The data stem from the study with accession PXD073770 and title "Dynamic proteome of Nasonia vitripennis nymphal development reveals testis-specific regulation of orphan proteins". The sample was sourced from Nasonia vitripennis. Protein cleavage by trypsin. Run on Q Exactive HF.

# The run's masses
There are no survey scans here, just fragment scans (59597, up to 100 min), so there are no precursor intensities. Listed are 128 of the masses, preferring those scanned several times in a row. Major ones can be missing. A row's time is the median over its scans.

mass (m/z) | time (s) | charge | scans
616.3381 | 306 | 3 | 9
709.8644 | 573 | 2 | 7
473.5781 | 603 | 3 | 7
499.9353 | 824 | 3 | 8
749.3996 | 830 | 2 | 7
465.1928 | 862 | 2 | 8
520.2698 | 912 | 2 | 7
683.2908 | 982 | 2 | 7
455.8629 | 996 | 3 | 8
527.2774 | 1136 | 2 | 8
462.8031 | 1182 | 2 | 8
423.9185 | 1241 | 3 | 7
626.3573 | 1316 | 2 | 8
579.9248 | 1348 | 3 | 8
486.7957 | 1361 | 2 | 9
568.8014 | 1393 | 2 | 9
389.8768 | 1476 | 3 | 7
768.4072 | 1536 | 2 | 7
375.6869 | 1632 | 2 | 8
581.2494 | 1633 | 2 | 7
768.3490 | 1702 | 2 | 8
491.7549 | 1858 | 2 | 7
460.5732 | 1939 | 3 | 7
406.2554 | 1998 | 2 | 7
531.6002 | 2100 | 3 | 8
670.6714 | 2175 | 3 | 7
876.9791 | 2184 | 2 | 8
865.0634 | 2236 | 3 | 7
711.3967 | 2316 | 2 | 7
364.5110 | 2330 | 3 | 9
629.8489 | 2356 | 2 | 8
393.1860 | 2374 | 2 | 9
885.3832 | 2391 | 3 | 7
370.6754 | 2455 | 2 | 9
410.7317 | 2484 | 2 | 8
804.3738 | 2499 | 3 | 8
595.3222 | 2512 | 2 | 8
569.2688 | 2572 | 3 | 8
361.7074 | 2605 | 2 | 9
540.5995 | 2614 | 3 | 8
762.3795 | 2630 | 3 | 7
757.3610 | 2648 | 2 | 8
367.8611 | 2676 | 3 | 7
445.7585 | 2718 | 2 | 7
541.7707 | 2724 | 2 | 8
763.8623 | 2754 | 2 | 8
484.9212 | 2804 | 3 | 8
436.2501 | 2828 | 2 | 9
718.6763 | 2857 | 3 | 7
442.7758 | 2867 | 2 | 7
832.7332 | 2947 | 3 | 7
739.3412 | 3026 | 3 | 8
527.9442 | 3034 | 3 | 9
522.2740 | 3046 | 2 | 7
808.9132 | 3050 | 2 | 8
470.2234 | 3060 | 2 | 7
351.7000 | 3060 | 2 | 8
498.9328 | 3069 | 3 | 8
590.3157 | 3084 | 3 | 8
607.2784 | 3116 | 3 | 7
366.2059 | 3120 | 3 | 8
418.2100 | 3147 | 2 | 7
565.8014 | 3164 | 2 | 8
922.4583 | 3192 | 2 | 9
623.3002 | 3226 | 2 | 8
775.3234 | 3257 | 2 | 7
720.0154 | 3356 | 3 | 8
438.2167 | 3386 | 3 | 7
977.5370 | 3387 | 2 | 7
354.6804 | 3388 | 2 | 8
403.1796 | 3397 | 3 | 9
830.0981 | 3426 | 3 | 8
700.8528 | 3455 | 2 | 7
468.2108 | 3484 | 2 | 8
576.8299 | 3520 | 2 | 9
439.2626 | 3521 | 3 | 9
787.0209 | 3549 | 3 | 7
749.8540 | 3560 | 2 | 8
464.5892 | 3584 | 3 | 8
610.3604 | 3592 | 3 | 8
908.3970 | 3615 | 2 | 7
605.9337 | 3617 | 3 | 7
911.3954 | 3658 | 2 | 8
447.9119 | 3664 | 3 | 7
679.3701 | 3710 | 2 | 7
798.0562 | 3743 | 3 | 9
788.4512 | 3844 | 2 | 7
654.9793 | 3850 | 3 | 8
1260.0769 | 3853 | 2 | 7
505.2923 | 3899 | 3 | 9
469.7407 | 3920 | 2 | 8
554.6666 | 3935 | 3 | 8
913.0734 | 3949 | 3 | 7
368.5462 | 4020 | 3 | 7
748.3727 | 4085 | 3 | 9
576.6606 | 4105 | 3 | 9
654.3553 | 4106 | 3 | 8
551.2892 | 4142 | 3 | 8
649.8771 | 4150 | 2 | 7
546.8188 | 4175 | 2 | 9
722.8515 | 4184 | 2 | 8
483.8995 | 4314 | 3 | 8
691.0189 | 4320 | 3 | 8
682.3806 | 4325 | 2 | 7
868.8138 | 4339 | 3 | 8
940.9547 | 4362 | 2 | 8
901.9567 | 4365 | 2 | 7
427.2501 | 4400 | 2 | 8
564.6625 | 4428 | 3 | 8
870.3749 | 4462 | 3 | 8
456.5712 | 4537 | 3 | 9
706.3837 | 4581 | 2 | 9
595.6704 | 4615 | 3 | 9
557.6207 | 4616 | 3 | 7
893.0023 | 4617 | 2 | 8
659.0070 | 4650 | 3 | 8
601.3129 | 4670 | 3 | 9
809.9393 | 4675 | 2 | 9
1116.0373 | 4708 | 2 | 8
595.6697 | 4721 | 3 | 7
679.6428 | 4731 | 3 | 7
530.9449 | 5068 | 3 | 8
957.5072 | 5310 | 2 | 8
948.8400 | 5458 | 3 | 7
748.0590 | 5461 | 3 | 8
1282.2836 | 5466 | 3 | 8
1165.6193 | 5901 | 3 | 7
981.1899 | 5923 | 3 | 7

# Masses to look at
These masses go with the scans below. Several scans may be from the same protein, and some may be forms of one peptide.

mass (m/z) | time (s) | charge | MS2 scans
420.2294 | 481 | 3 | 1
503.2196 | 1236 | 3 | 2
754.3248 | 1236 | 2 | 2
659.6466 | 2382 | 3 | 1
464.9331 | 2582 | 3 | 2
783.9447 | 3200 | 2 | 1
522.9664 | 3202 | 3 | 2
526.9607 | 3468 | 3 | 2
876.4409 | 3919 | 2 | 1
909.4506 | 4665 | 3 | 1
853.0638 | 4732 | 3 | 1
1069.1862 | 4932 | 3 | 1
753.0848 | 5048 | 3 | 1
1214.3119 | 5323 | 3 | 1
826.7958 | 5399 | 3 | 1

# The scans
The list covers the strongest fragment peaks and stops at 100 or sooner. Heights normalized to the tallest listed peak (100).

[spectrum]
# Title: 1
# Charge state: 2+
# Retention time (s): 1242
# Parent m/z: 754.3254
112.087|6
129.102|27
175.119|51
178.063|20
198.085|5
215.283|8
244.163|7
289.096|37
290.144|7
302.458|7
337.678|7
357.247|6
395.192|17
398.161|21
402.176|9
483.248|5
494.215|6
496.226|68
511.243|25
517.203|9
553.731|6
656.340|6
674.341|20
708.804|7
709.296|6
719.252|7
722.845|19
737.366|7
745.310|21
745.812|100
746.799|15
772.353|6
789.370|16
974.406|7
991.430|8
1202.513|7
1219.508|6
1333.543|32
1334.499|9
Sequences that fit:
  C[+57.0215]QLDSDDEVRDR, secure, 99%
Protein: Coatomer subunit gamma (A0A7M7PXV6)
Fragment ions: 112.087 -> imm R-NH3; 175.119 -> y1; 289.096 -> b2; 290.144 -> y2; 395.192 -> y6++; 402.176 -> b3; 496.226 -> y8++; 517.203 -> b4; 553.731 -> y9++; 656.340 -> y5-H2O; 674.341 -> y5; 719.252 -> b6; 745.310 -> precursor-H2O++; 745.812 -> precursor-NH3++; 772.353 -> y6-NH3; 789.370 -> y6; 974.406 -> y8-NH3; 991.430 -> y8; 1202.513 -> y10-NH3; 1333.543 -> b11

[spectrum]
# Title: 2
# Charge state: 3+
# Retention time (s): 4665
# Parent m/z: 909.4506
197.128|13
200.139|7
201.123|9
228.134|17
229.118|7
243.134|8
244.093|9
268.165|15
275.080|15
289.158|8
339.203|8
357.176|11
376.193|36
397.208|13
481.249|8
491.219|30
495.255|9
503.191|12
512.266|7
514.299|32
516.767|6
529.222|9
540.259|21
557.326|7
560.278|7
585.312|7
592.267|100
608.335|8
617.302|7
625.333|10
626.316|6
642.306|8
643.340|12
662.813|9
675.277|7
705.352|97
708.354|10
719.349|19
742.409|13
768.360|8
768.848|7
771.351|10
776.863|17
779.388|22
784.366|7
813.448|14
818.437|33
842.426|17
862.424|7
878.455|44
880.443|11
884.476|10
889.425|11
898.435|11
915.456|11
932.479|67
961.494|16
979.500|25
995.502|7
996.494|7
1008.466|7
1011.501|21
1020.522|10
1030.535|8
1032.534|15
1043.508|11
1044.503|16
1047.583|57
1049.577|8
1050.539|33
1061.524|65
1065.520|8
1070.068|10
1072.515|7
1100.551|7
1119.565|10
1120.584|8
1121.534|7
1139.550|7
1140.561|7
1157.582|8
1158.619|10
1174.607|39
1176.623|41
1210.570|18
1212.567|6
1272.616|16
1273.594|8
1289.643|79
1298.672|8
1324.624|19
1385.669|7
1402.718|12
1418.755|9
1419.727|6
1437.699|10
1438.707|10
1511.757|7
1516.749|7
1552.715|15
Sequences that fit:
  VAMTHPAAVTAC[+57.0215]NLDLENLITDSNR, secure, 99%
Protein: Coatomer subunit gamma (A0A7M7PXV6)
Fragment ions: 200.139 -> int. NL-CO; 201.123 -> int. VT; 228.134 -> int. NL; 229.118 -> int. LD; 243.134 -> int. LE; 244.093 -> int. EN; 275.080 -> int. C[+57.0215]N; 289.158 -> y2; 339.203 -> int. PAAV; 357.176 -> int. LEN; 376.193 -> y3; 481.249 -> b10-H2O++; 491.219 -> y4; 503.191 -> int. C[+57.0215]NLD; 512.266 -> a5; 516.767 -> b11-H2O++; 540.259 -> b5; 592.267 -> y5; 662.813 -> b13++; 705.352 -> y6; 708.354 -> b7; 719.349 -> b14++; 768.360 -> b15-NH3++; 776.863 -> b15++; 779.388 -> b8; 818.437 -> y7; 878.455 -> b9; 889.425 -> b17-NH3++; 915.456 -> y8-NH3; 932.479 -> y8; 961.494 -> b10-H2O; 979.500 -> b10; 1011.501 -> b19++; 1032.534 -> b11-H2O; 1043.508 -> y9-H2O; 1044.503 -> y9-NH3; 1050.539 -> b11; 1061.524 -> y9; 1157.582 -> y10-NH3; 1174.607 -> y10; 1210.570 -> b12; 1272.616 -> y11-NH3; 1289.643 -> y11; 1324.624 -> b13; 1402.718 -> y12; 1437.699 -> b14; 1438.707 -> b14 isotope; 1516.749 -> y13; 1552.715 -> b15
Probably co-isolated: VGDQEIEPTQILNFSK (2+), giving 495.255 -> y4; 529.222 -> b5; 642.306 -> b6; 771.351 -> b7; 1047.583 -> y9; 1176.623 -> y10; 1418.755 -> y12

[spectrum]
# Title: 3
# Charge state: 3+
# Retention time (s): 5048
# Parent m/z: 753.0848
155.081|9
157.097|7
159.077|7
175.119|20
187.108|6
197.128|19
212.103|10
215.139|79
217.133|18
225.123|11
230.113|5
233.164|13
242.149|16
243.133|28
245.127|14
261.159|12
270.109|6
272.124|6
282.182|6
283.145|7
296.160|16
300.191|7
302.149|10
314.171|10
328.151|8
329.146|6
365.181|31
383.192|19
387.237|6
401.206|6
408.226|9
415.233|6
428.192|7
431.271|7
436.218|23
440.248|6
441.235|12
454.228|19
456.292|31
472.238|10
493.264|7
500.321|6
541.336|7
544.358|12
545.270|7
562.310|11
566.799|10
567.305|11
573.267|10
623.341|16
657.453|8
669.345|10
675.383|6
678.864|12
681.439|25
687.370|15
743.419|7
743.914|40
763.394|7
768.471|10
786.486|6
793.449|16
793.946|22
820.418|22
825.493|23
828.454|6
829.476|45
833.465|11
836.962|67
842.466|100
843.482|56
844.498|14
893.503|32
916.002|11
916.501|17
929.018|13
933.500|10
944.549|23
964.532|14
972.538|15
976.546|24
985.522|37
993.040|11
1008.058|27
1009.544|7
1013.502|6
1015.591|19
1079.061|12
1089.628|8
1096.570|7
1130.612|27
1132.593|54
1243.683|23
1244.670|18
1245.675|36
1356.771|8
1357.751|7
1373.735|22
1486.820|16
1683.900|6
Sequences that fit:
  EIASAISVLQLFC[+57.0215]GSPKPALR, secure, 99%
Protein: Coatomer subunit gamma (A0A7M7PXV6)
Fragment ions: 159.077 -> int. AS; 175.119 -> y1; 187.108 -> int. SV; 212.103 -> int. ASA-H2O; 215.139 -> a2; 225.123 -> b2-H2O; 230.113 -> int. ASA; 233.164 -> int. LF-CO; 242.149 -> int. LQ; 243.133 -> b2; 261.159 -> int. LF; 282.182 -> int. PAL; 296.160 -> b3-H2O; 300.191 -> int. ISV; 314.171 -> b3; 383.192 -> b4-H2O; 401.206 -> b4; 454.228 -> b5-H2O; 456.292 -> y4; 472.238 -> b5; 493.264 -> y9++; 566.799 -> y10++; 567.305 -> y10++ isotope; 623.341 -> y11++; 678.864 -> y12-NH3++; 681.439 -> y6; 687.370 -> y12++; 743.914 -> y13++; 768.471 -> y7; 793.449 -> y14++; 793.946 -> y14++ isotope; 825.493 -> y8; 828.454 -> y15-NH3++; 836.962 -> y15++; 893.503 -> y16++; 929.018 -> y17++; 972.538 -> y18++; 985.522 -> y9; 1008.058 -> y19++; 1132.593 -> y10; 1245.675 -> y11; 1373.735 -> y12; 1486.820 -> y13
Probably co-isolated: VGDGPFPTELLDATGEILQKR (3+), giving 157.097 -> b2; 272.124 -> b3; 329.146 -> b4; 431.271 -> y3; 544.358 -> y4; 573.267 -> b6; 786.486 -> y6; 944.549 -> y8; 1015.591 -> y9; 1130.612 -> y10

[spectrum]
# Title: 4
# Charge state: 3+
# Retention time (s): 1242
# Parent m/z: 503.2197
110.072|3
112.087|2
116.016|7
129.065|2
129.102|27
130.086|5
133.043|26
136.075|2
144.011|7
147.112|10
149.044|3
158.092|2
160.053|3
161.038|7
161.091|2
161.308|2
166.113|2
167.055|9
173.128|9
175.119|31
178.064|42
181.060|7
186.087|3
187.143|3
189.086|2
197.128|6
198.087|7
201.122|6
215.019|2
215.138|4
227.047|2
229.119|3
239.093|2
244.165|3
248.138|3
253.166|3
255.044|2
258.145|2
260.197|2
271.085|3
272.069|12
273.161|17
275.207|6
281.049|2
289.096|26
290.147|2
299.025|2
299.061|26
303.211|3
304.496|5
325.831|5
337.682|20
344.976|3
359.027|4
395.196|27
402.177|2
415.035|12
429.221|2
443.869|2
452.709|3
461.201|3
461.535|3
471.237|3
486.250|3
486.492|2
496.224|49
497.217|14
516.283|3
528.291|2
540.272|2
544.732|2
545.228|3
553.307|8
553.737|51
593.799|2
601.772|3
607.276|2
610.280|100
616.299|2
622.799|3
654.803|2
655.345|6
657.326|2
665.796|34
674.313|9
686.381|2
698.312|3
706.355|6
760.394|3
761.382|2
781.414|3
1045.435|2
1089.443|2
Same neutral mass as scan 1, at another charge and at about the same time. Shared peaks include that scan's b2, b3, y1, y2, y6++, y8++ and y9++.
Sequences that fit:
  C[+57.0215]QLDSDDEVRDR, secure, 99%
Protein: Coatomer subunit gamma (A0A7M7PXV6)
Fragment ions: 112.087 -> imm R-NH3; 133.043 -> a1; 158.092 -> y1-NH3; 175.119 -> y1; 201.122 -> int. LD-CO; 229.119 -> int. LD; 271.085 -> b2-H2O; 272.069 -> b2-NH3; 273.161 -> y4++; 289.096 -> b2; 290.147 -> y2; 337.682 -> y5++; 395.196 -> y6++; 402.177 -> b3; 429.221 -> y3-NH3; 452.709 -> y7++; 496.224 -> y8++; 497.217 -> precursor-H2O+++; 528.291 -> y4-NH3; 544.732 -> y9-H2O++; 545.228 -> y9-NH3++; 553.737 -> y9++; 601.772 -> y10-NH3++; 610.280 -> y10++; 657.326 -> y5-NH3; 665.796 -> y11-NH3++; 674.313 -> y11++; 1089.443 -> y9-NH3

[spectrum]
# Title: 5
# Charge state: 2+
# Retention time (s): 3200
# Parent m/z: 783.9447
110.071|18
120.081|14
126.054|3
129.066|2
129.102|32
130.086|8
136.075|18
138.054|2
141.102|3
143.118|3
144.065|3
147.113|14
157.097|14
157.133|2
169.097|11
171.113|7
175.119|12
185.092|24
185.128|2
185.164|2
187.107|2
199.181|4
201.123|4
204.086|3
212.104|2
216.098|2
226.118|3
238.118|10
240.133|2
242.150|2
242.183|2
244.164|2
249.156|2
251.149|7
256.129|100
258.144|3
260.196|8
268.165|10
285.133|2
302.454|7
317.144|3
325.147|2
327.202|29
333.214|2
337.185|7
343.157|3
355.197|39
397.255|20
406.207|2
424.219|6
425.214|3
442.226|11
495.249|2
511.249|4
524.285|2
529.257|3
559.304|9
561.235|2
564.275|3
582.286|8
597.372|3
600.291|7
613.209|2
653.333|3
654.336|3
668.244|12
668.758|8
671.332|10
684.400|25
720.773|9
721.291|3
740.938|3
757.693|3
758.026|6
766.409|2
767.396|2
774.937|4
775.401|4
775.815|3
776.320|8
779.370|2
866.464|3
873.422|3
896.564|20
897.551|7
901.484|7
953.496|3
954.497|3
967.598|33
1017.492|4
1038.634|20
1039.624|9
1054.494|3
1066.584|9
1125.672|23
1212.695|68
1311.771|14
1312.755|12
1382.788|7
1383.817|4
Sequences that fit:
  SPAVSSAALVSTVHLK, secure, 99%
Protein: Coatomer subunit gamma (A0A7M7PXV6)
Fragment ions: 110.071 -> imm H; 129.102 -> y1-H2O; 130.086 -> y1-NH3; 141.102 -> int. PA-CO; 143.118 -> int. AV-CO; 147.113 -> y1; 157.097 -> a2; 157.133 -> int. AL-CO; 169.097 -> int. PA; 171.113 -> int. AV; 185.092 -> b2; 185.128 -> int. AL; 187.107 -> int. VS; 201.123 -> int. TV; 238.118 -> b3-H2O; 240.133 -> int. AVS-H2O; 251.149 -> int. HL; 256.129 -> b3; 258.144 -> int. AVS; 260.196 -> y2; 268.165 -> int. PAV; 317.144 -> int. SSAA; 327.202 -> a4; 337.185 -> b4-H2O; 355.197 -> b4; 397.255 -> y3; 424.219 -> b5-H2O; 425.214 -> int. STVH; 442.226 -> b5; 511.249 -> b6-H2O; 529.257 -> b6; 582.286 -> b7-H2O; 597.372 -> y5; 600.291 -> b7; 653.333 -> b8-H2O; 671.332 -> b8; 684.400 -> y6; 766.409 -> b9-H2O; 774.937 -> precursor-H2O++; 896.564 -> y8; 967.598 -> y9; 1038.634 -> y10; 1125.672 -> y11; 1212.695 -> y12; 1311.771 -> y13; 1382.788 -> y14

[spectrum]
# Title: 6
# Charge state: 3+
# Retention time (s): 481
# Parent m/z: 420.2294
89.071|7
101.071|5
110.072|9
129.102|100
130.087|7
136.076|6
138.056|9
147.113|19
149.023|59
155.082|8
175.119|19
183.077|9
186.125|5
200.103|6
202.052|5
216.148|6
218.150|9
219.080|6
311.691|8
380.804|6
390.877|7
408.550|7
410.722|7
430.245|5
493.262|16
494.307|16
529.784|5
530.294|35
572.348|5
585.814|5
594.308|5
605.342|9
Sequences that fit:
  AQAEKDRLEAK, probable, 90%
Protein: Trichohyalin (100123358, A0A7M7IVG6)
Fragment ions: 101.071 -> imm Q; 129.102 -> y1-H2O; 130.087 -> y1-NH3; 147.113 -> y1; 183.077 -> b2-NH3; 200.103 -> b2; 218.150 -> y2; 530.294 -> y9++; 585.814 -> y10-NH3++

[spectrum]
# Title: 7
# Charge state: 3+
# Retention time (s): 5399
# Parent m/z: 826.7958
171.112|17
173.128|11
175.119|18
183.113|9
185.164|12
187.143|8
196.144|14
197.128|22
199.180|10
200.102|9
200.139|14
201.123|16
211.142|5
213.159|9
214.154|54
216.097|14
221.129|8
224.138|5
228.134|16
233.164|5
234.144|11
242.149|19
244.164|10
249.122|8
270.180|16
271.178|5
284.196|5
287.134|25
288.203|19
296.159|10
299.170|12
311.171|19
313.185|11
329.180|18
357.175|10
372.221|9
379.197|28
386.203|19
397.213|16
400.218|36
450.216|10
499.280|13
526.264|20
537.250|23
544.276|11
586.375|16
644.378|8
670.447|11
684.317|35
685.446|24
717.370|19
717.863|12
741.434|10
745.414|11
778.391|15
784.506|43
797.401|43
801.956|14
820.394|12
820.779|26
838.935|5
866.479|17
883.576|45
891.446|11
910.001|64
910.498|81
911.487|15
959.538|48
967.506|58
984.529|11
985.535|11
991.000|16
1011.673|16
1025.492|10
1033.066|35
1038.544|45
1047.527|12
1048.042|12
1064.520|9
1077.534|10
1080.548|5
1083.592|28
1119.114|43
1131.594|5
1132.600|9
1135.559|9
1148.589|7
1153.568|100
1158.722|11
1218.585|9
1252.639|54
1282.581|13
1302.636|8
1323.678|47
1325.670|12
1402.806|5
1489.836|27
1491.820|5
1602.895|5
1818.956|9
Sequences that fit:
  QIATFVSEISDEFKVVVVQAIR, secure, 99%
Protein: Coatomer subunit gamma (A0A7M7PXV6)
Fragment ions: 175.119 -> y1; 214.154 -> a2; 224.138 -> b2-H2O; 242.149 -> b2; 271.178 -> y2-NH3; 288.203 -> y2; 296.159 -> b3-NH3; 299.170 -> int. VQA; 313.185 -> b3; 397.213 -> b4-NH3; 544.276 -> b5-NH3; 586.375 -> y5; 685.446 -> y6; 745.414 -> y13++; 784.506 -> y7; 801.956 -> y14++; 820.779 -> precursor-H2O+++; 838.935 -> b15-H2O++; 866.479 -> y15++; 883.576 -> y8; 910.001 -> y16++; 910.498 -> y16++ isotope; 959.538 -> y17++; 1011.673 -> y9; 1033.066 -> y18++; 1083.592 -> y19++; 1119.114 -> y20++; 1158.722 -> y10; 1302.636 -> b12-H2O; 1402.806 -> y12; 1489.836 -> y13; 1602.895 -> y14

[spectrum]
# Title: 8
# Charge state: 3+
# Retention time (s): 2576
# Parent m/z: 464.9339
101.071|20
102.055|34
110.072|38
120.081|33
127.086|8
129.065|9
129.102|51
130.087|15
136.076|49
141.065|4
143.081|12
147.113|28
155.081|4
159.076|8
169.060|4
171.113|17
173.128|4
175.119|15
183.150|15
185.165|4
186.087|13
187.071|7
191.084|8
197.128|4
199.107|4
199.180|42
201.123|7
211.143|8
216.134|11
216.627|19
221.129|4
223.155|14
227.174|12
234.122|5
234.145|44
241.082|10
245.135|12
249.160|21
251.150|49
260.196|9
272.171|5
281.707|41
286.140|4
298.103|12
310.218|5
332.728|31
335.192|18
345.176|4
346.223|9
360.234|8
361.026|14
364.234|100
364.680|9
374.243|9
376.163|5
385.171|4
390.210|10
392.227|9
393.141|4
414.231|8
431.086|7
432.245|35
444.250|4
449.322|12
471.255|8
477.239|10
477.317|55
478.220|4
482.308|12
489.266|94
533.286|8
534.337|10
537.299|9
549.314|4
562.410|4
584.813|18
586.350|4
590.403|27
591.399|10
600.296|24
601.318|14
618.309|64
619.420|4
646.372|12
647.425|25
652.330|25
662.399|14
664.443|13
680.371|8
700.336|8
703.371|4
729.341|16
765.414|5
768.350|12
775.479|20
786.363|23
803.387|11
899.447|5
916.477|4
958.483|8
Sequences that fit:
  ILHLLGQEGPTSK, secure, 99%
Protein: Coatomer subunit gamma (A0A7M7PXV6)
Fragment ions: 101.071 -> imm Q; 102.055 -> imm E; 110.072 -> imm H; 127.086 -> int. GP-CO; 129.102 -> y1-H2O; 130.087 -> y1-NH3; 147.113 -> y1; 155.081 -> int. GP; 159.076 -> int. EG-CO; 169.060 -> int. EG-H2O; 171.113 -> int. LG; 186.087 -> int. GQ; 187.071 -> int. EG; 199.107 -> int. PT; 199.180 -> a2; 216.134 -> y2-H2O; 216.627 -> y4++; 223.155 -> int. LH-CO; 227.174 -> b2; 234.145 -> y2; 245.135 -> y5++; 251.150 -> int. LH; 286.140 -> int. PTS; 335.192 -> y3; 346.223 -> b3-H2O; 364.234 -> b3; 364.680 -> y7-H2O++; 385.171 -> int. EGPT; 414.231 -> y4-H2O; 432.245 -> y4; 444.250 -> b8-NH3++; 449.322 -> a4; 471.255 -> y5-H2O; 477.317 -> b4; 489.266 -> y5; 562.410 -> a5; 590.403 -> b5; 600.296 -> y6-H2O; 618.309 -> y6; 647.425 -> b6; 729.341 -> y7-NH3; 775.479 -> b7; 786.363 -> y8-NH3; 803.387 -> y8; 899.447 -> y9-NH3; 916.477 -> y9

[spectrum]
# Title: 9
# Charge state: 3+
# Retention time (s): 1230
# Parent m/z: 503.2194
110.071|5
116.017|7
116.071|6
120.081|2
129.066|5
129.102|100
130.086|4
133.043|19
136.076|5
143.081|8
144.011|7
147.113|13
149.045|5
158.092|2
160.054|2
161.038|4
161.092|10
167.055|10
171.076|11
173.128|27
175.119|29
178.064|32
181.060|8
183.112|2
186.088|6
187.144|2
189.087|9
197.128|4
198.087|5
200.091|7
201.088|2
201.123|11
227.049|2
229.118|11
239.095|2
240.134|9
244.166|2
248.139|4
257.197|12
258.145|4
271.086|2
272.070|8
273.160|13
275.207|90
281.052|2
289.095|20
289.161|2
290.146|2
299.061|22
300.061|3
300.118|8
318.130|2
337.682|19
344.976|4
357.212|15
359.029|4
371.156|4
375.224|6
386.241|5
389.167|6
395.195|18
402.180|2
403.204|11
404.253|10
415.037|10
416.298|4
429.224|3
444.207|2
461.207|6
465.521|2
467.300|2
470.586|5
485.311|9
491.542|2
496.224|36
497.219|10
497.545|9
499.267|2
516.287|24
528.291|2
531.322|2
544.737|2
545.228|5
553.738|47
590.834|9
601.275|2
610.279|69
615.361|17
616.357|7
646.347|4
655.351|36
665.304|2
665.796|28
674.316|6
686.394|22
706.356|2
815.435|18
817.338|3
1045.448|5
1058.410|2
Same neutral mass as scan 1, in a different charge state and at about the same time. The peaks in common include scan 1's b2, b3, y1, y2, y6++, y8++ and y9++.
Sequences that fit:
  C[+57.0215]QLDSDDEVRDR, secure, 99%
Protein: Coatomer subunit gamma (A0A7M7PXV6)
Fragment ions: 133.043 -> a1; 158.092 -> y1-NH3; 175.119 -> y1; 271.086 -> b2-H2O; 272.070 -> b2-NH3; 273.160 -> y4++; 289.095 -> b2; 290.146 -> y2; 337.682 -> y5++; 395.195 -> y6++; 402.180 -> b3; 429.224 -> y3-NH3; 444.207 -> int. QLDS; 496.224 -> y8++; 497.219 -> precursor-H2O+++; 497.545 -> precursor-NH3+++; 528.291 -> y4-NH3; 544.737 -> y9-H2O++; 545.228 -> y9-NH3++; 553.738 -> y9++; 601.275 -> y10-H2O++; 610.279 -> y10++; 665.304 -> y11-H2O++; 665.796 -> y11-NH3++

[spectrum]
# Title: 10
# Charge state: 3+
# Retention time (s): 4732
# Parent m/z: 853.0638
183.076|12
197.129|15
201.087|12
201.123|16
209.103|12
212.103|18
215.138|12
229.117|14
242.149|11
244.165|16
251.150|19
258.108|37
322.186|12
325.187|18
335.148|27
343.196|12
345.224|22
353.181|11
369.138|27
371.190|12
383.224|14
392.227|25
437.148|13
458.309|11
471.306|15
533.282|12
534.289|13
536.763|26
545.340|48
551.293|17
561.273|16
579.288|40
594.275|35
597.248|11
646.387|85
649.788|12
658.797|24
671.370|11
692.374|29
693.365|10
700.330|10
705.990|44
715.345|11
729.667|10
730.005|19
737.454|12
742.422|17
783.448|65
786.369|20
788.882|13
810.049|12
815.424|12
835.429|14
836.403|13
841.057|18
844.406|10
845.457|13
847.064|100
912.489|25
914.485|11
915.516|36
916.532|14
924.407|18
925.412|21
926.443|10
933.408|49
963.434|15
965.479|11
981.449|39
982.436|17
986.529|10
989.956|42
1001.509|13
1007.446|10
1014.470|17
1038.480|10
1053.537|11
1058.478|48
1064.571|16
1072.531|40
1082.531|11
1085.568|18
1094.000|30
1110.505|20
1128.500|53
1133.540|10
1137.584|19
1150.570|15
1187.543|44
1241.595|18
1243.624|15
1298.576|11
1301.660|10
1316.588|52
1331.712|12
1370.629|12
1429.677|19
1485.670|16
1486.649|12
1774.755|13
Sequences that fit:
  EAGLAHLC[+57.0215]EFIEDC[+57.0215]EHTSLAVR, secure, 99%
Protein: Coatomer subunit gamma (A0A7M7PXV6)
Fragment ions: 183.076 -> b2-H2O; 201.087 -> b2; 201.123 -> int. SL; 209.103 -> int. AH; 242.149 -> int. AGL; 251.150 -> int. HL; 258.108 -> b3; 322.186 -> int. LAH; 343.196 -> a4; 345.224 -> y3; 353.181 -> b4-H2O; 371.190 -> b4; 383.224 -> y7-H2O++; 392.227 -> y7++; 437.148 -> int. C[+57.0215]EF; 458.309 -> y4; 536.763 -> y9++; 545.340 -> y5; 551.293 -> a6; 561.273 -> b6-H2O; 579.288 -> b6; 594.275 -> y10++; 646.387 -> y6; 649.788 -> y11-H2O++; 658.797 -> y11++; 692.374 -> b7; 715.345 -> y12++; 783.448 -> y7; 786.369 -> y20+++; 788.882 -> y13++; 810.049 -> y21+++; 847.064 -> precursor-H2O+++; 912.489 -> y8; 924.407 -> y15-H2O++; 933.408 -> y15++; 963.434 -> b9-H2O; 981.449 -> b9; 989.956 -> y16++; 1058.478 -> y17++; 1072.531 -> y9; 1094.000 -> y18++; 1110.505 -> b10-H2O; 1128.500 -> b10; 1187.543 -> y10; 1241.595 -> b11; 1298.576 -> y11-H2O; 1316.588 -> y11; 1370.629 -> b12; 1429.677 -> y12; 1485.670 -> b13; 1774.755 -> b15

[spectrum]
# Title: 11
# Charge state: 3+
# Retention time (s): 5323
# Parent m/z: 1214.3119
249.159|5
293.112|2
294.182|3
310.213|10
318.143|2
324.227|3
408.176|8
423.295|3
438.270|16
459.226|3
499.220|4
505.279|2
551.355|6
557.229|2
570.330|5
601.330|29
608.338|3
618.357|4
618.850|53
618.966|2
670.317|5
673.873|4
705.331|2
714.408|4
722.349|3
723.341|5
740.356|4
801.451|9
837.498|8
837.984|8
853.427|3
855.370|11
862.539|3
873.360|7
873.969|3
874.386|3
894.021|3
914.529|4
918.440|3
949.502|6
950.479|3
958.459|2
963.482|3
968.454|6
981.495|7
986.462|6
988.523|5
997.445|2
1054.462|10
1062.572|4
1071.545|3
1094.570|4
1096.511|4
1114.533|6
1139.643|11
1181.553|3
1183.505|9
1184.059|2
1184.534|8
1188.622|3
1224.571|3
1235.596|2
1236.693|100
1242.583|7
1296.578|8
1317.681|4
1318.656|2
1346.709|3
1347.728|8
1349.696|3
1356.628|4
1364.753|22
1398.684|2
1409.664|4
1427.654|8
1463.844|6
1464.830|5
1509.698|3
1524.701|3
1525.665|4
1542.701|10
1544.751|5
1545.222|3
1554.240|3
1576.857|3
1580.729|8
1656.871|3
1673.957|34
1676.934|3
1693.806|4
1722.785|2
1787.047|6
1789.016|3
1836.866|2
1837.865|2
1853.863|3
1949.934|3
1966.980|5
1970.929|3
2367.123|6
Sequences that fit:
  ATYYC[+57.0215]TILQQNADPTILPLVQPPQLSIPSLER selected as M+1, secure, 99%
Protein: Coatomer subunit gamma (A0A7M7PXV6)
Fragment ions: 310.213 -> int. PLV; 318.143 -> b3-H2O; 324.227 -> int. ILP; 423.295 -> int. LPLV; 438.270 -> int. PLVQ; 499.220 -> b4; 570.330 -> y10++; 601.330 -> y5; 618.850 -> y11++; 673.873 -> y12-H2O++; 714.408 -> y6; 801.451 -> y7; 837.498 -> y15++; 855.370 -> b7-H2O; 894.021 -> y16++; 914.529 -> y8; 968.454 -> b8-H2O; 986.462 -> b8; 1096.511 -> b9-H2O; 1114.533 -> b9; 1139.643 -> y10; 1224.571 -> b10-H2O; 1236.693 -> y11; 1242.583 -> b10; 1347.728 -> y12-NH3; 1356.628 -> b11; 1364.753 -> y12; 1409.664 -> b12-H2O; 1427.654 -> b12; 1463.844 -> y13; 1524.701 -> b13-H2O; 1525.665 -> b13-NH3; 1542.701 -> b13; 1673.957 -> y15; 1722.785 -> b15-H2O; 1787.047 -> y16; 1836.866 -> b16-NH3; 1837.865 -> b16-NH3 isotope; 1853.863 -> b16; 1949.934 -> b17-NH3; 1966.980 -> b17

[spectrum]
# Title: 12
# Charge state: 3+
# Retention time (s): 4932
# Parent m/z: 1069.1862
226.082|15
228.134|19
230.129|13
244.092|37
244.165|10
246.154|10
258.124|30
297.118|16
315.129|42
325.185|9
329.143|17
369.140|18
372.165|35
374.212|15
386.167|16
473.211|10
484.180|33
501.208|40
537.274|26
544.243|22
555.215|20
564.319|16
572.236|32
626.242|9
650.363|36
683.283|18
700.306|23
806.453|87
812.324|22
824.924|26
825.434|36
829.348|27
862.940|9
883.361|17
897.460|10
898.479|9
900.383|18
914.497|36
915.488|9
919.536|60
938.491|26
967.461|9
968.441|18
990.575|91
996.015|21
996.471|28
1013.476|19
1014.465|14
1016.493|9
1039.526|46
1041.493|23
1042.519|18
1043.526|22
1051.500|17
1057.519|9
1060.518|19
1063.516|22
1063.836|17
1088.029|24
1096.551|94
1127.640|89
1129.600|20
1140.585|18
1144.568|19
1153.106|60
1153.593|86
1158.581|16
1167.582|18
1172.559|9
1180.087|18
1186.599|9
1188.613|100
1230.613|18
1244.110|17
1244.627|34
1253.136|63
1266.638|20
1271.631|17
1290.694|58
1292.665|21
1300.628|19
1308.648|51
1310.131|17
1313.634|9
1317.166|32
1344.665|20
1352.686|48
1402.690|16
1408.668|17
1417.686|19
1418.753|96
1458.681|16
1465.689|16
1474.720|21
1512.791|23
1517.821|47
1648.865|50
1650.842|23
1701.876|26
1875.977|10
Sequences that fit:
  WANEAQEALNSDNIMVQYHALGVLYQAR selected as M+1, secure, 99%
Protein: Coatomer subunit gamma (A0A7M7PXV6)
Fragment ions: 226.082 -> int. NE-H2O; 228.134 -> int. LN; 230.129 -> a2; 244.092 -> int. NE; 246.154 -> y2; 258.124 -> b2; 297.118 -> int. ANE-H2O; 315.129 -> int. ANE; 329.143 -> int. EAQ; 372.165 -> b3; 374.212 -> y3; 386.167 -> int. ANEA; 484.180 -> b4-NH3; 501.208 -> b4; 537.274 -> y4; 555.215 -> b5-NH3; 564.319 -> y10++; 650.363 -> y5; 683.283 -> b6-NH3; 700.306 -> b6; 806.453 -> y7; 812.324 -> b7-NH3; 824.924 -> y14++; 829.348 -> b7; 883.361 -> b8-NH3; 900.383 -> b8; 919.536 -> y8; 938.491 -> y16++; 990.575 -> y9; 996.015 -> y17++; 1013.476 -> b9; 1039.526 -> y18++; 1088.029 -> y19-NH3++; 1096.551 -> y19++; 1127.640 -> y10; 1144.568 -> y20-NH3++; 1153.106 -> y20++; 1180.087 -> y21-NH3++; 1188.613 -> y21++; 1244.110 -> y22-H2O++; 1244.627 -> y22-NH3++; 1253.136 -> y22++; 1290.694 -> y11; 1308.648 -> y23-NH3++; 1317.166 -> y23++; 1352.686 -> y24++; 1408.668 -> y25-NH3++; 1418.753 -> y12; 1465.689 -> y26-NH3++; 1517.821 -> y13; 1648.865 -> y14; 1875.977 -> y16

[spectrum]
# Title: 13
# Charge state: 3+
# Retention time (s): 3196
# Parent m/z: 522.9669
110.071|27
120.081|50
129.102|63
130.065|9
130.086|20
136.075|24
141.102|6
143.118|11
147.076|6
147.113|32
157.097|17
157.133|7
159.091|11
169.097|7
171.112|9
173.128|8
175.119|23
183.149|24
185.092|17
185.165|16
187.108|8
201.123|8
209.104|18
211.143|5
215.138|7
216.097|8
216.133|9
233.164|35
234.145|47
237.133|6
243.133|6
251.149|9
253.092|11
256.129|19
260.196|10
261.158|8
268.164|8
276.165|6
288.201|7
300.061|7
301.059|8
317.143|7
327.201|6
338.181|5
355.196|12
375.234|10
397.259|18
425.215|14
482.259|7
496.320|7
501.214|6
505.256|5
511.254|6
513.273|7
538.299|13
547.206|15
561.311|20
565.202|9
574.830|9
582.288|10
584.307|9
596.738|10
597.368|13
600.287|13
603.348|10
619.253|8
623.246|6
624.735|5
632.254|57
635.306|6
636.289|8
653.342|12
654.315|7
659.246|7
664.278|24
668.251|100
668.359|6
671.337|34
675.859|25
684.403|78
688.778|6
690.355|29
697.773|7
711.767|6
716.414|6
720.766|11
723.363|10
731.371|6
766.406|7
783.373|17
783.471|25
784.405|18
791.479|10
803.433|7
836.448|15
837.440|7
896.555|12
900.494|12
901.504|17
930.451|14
The same neutral mass as scan 5, in a different charge state and at about the same time. Recurring here: scan 5's b4, b8, y1, y2, y3, y5, y6 and y8.
Sequences that fit:
  SPAVSSAALVSTVHLK, secure, 99%
Protein: Coatomer subunit gamma (A0A7M7PXV6)
Fragment ions: 110.071 -> imm H; 129.102 -> y1-H2O; 130.086 -> y1-NH3; 147.113 -> y1; 157.097 -> a2; 185.092 -> b2; 256.129 -> b3; 260.196 -> y2; 268.164 -> int. PAV; 317.143 -> int. SSAA; 327.201 -> a4; 338.181 -> int. TVH; 355.196 -> b4; 397.259 -> y3; 425.215 -> int. STVH; 496.320 -> y4; 511.254 -> b6-H2O; 582.288 -> b7-H2O; 597.368 -> y5; 671.337 -> b8; 684.403 -> y6; 766.406 -> b9-H2O; 783.471 -> y7; 896.555 -> y8

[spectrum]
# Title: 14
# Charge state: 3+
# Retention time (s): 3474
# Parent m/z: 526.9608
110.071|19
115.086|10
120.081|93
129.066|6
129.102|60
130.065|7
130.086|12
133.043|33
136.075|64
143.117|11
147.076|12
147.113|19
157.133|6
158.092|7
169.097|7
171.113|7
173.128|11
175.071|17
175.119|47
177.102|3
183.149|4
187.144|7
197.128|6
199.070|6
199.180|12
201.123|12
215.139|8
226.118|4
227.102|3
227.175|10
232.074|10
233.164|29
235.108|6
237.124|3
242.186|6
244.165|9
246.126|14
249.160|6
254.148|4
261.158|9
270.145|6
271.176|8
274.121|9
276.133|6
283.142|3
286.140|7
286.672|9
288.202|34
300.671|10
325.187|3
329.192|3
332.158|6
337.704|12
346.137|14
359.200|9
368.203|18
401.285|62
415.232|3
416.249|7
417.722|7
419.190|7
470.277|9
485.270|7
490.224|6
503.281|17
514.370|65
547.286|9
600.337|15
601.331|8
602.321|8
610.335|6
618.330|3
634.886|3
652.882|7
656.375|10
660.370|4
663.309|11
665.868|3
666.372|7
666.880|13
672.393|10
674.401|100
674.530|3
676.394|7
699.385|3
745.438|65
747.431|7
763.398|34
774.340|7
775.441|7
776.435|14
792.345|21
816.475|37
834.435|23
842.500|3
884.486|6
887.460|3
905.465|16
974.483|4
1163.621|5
Sequences that fit:
  SSLKSPYAAC[+57.0215]LLIR, secure, 99%
Protein: Coatomer subunit gamma (A0A7M7PXV6)
Fragment ions: 133.043 -> imm C(cam); 136.075 -> imm Y; 147.076 -> a2; 158.092 -> y1-NH3; 173.128 -> int. SL-CO; 175.071 -> b2; 175.119 -> y1; 199.180 -> int. LL-CO; 201.123 -> int. SL; 227.175 -> int. LL; 232.074 -> int. AC[+57.0215]; 235.108 -> int. YA; 242.186 -> int. LK; 246.126 -> int. C[+57.0215]L-CO; 270.145 -> b3-H2O; 271.176 -> y2-NH3; 274.121 -> int. C[+57.0215]L; 288.202 -> y2; 300.671 -> b6++; 329.192 -> y5-NH3++; 332.158 -> int. PYA; 337.704 -> y5++; 401.285 -> y3; 416.249 -> b4; 417.722 -> b8++; 419.190 -> int. SPYA; 485.270 -> b5-H2O; 503.281 -> b5; 514.370 -> y4; 600.337 -> b6; 674.401 -> y5; 745.438 -> y6; 763.398 -> b7; 816.475 -> y7; 834.435 -> b8; 887.460 -> b9-H2O; 905.465 -> b9; 1163.621 -> y10

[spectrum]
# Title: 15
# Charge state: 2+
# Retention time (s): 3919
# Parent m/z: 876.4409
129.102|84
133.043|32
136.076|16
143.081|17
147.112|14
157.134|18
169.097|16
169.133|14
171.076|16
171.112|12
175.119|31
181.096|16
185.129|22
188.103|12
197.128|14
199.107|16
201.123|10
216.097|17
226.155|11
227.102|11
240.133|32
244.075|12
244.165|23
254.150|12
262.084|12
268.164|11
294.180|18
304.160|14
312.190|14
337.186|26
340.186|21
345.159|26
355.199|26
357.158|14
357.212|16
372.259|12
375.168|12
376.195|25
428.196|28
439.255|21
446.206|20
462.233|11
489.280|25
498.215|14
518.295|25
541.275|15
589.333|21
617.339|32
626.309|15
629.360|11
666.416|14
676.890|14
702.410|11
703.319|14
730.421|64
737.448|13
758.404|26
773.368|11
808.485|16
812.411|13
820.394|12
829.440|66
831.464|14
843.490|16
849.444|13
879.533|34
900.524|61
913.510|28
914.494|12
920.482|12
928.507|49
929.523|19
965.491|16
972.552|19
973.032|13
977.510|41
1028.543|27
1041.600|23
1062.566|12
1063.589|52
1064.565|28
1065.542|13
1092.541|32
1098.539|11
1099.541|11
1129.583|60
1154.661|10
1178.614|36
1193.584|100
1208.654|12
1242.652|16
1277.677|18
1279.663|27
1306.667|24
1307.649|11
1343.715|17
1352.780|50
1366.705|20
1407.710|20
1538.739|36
Sequences that fit:
  ALC[+57.0215]TITDGAM[+15.9949]LATIER, secure, 99%
Protein: Coatomer subunit gamma (A0A7M7PXV6)
Fragment ions: 133.043 -> imm C(cam); 157.134 -> a2; 175.119 -> y1; 185.129 -> b2; 304.160 -> y2; 345.159 -> b3; 357.158 -> int. LC[+57.0215]T-H2O; 375.168 -> int. LC[+57.0215]T; 428.196 -> b4-H2O; 446.206 -> b4; 518.295 -> y4; 541.275 -> b5-H2O; 589.333 -> y5; 702.410 -> y6; 849.444 -> y7; 913.510 -> y9-CH4SO; 920.482 -> y8; 977.510 -> y9; 1028.543 -> y10-CH4SO; 1092.541 -> y10; 1099.541 -> b11-CH4SO; 1129.583 -> y11-CH4SO; 1193.584 -> y11; 1306.667 -> y12; 1343.715 -> y13-CH4SO; 1407.710 -> y13
Probably co-isolated: NTDGSTDYGILQINSR (2+), giving 216.097 -> b2; 376.195 -> y3; 489.280 -> y4; 617.339 -> y5; 730.421 -> y6; 900.524 -> y8; 1063.589 -> y9; 1178.614 -> y10; 1279.663 -> y11; 1366.705 -> y12; 1538.739 -> y14

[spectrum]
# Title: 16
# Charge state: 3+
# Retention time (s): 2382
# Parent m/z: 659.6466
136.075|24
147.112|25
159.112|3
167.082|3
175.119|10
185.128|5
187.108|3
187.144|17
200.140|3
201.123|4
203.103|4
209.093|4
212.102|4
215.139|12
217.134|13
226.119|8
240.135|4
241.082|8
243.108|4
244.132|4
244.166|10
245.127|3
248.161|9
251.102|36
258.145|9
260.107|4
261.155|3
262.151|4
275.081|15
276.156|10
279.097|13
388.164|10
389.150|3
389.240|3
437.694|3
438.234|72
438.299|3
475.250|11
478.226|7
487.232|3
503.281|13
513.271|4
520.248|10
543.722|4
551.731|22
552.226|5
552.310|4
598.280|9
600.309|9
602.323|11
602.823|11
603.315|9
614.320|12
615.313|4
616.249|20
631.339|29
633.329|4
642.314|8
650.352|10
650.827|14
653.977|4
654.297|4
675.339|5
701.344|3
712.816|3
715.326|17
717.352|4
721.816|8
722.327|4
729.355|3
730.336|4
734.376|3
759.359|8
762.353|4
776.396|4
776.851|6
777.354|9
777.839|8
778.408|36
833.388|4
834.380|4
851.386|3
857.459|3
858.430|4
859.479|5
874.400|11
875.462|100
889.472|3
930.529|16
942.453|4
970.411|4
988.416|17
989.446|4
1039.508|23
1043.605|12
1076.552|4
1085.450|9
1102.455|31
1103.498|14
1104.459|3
Sequences that fit:
  DKKEEEDGGNPFQNLEK, secure, 99%
Protein: Coatomer subunit gamma (A0A7M7PXV6)
Fragment ions: 147.112 -> y1; 212.102 -> int. NP; 217.134 -> int. PF-CO; 226.119 -> b2-H2O; 243.108 -> int. QN; 244.132 -> b2; 245.127 -> int. PF; 258.145 -> y2-H2O; 276.156 -> y2; 389.240 -> y3; 437.694 -> b7++; 438.234 -> y7++; 487.232 -> int. NPFQ; 503.281 -> y4; 551.731 -> b10++; 600.309 -> int. PFQNL; 614.320 -> y5-NH3; 631.339 -> y5; 653.977 -> precursor-NH3+++; 729.355 -> int. PFQNLE; 759.359 -> b6; 778.408 -> y6; 851.386 -> b15++; 857.459 -> y7-H2O; 858.430 -> y7-NH3; 875.462 -> y7; 970.411 -> b9-H2O; 988.416 -> b9; 1085.450 -> b10-NH3; 1102.455 -> b10

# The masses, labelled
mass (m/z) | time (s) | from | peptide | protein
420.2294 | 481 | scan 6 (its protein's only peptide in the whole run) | AQAEKDRLEAK | Trichohyalin (A0A7M7IVG6) (rests on one peptide)
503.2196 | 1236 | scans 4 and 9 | C[+57.0215]QLDSDDEVRDR | Coatomer subunit gamma (A0A7M7PXV6)
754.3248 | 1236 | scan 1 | C[+57.0215]QLDSDDEVRDR | Coatomer subunit gamma (A0A7M7PXV6)
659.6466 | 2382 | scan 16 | DKKEEEDGGNPFQNLEK | Coatomer subunit gamma (A0A7M7PXV6)
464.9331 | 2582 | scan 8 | ILHLLGQEGPTSK | Coatomer subunit gamma (A0A7M7PXV6)
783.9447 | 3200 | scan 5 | SPAVSSAALVSTVHLK | Coatomer subunit gamma (A0A7M7PXV6)
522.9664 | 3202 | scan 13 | SPAVSSAALVSTVHLK | Coatomer subunit gamma (A0A7M7PXV6)
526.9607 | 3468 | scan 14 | SSLKSPYAAC[+57.0215]LLIR | Coatomer subunit gamma (A0A7M7PXV6)
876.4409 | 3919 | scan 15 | ALC[+57.0215]TITDGAM[+15.9949]LATIER | Coatomer subunit gamma (A0A7M7PXV6)
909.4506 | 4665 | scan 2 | VAMTHPAAVTAC[+57.0215]NLDLENLITDSNR | Coatomer subunit gamma (A0A7M7PXV6)
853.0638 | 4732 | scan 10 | EAGLAHLC[+57.0215]EFIEDC[+57.0215]EHTSLAVR | Coatomer subunit gamma (A0A7M7PXV6)
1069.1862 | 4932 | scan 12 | WANEAQEALNSDNIMVQYHALGVLYQAR selected as M+1 | Coatomer subunit gamma (A0A7M7PXV6)
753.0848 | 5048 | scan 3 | EIASAISVLQLFC[+57.0215]GSPKPALR | Coatomer subunit gamma (A0A7M7PXV6)
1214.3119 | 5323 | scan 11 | ATYYC[+57.0215]TILQQNADPTILPLVQPPQLSIPSLER selected as M+1 | Coatomer subunit gamma (A0A7M7PXV6)
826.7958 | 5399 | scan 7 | QIATFVSEISDEFKVVVVQAIR | Coatomer subunit gamma (A0A7M7PXV6)

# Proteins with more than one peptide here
- Scans 1, 2, 3, 4, 5, 7, 8, 9, 10, 11, 12, 13, 14, 15 and 16: 12 peptides of Coatomer subunit gamma (A0A7M7PXV6). These scans cover residues 7-23, 126-141, 151-166, 176-203, 220-233, 281-301, 311-335, 360-381, 430-464 and 513-556 of its 873 residues.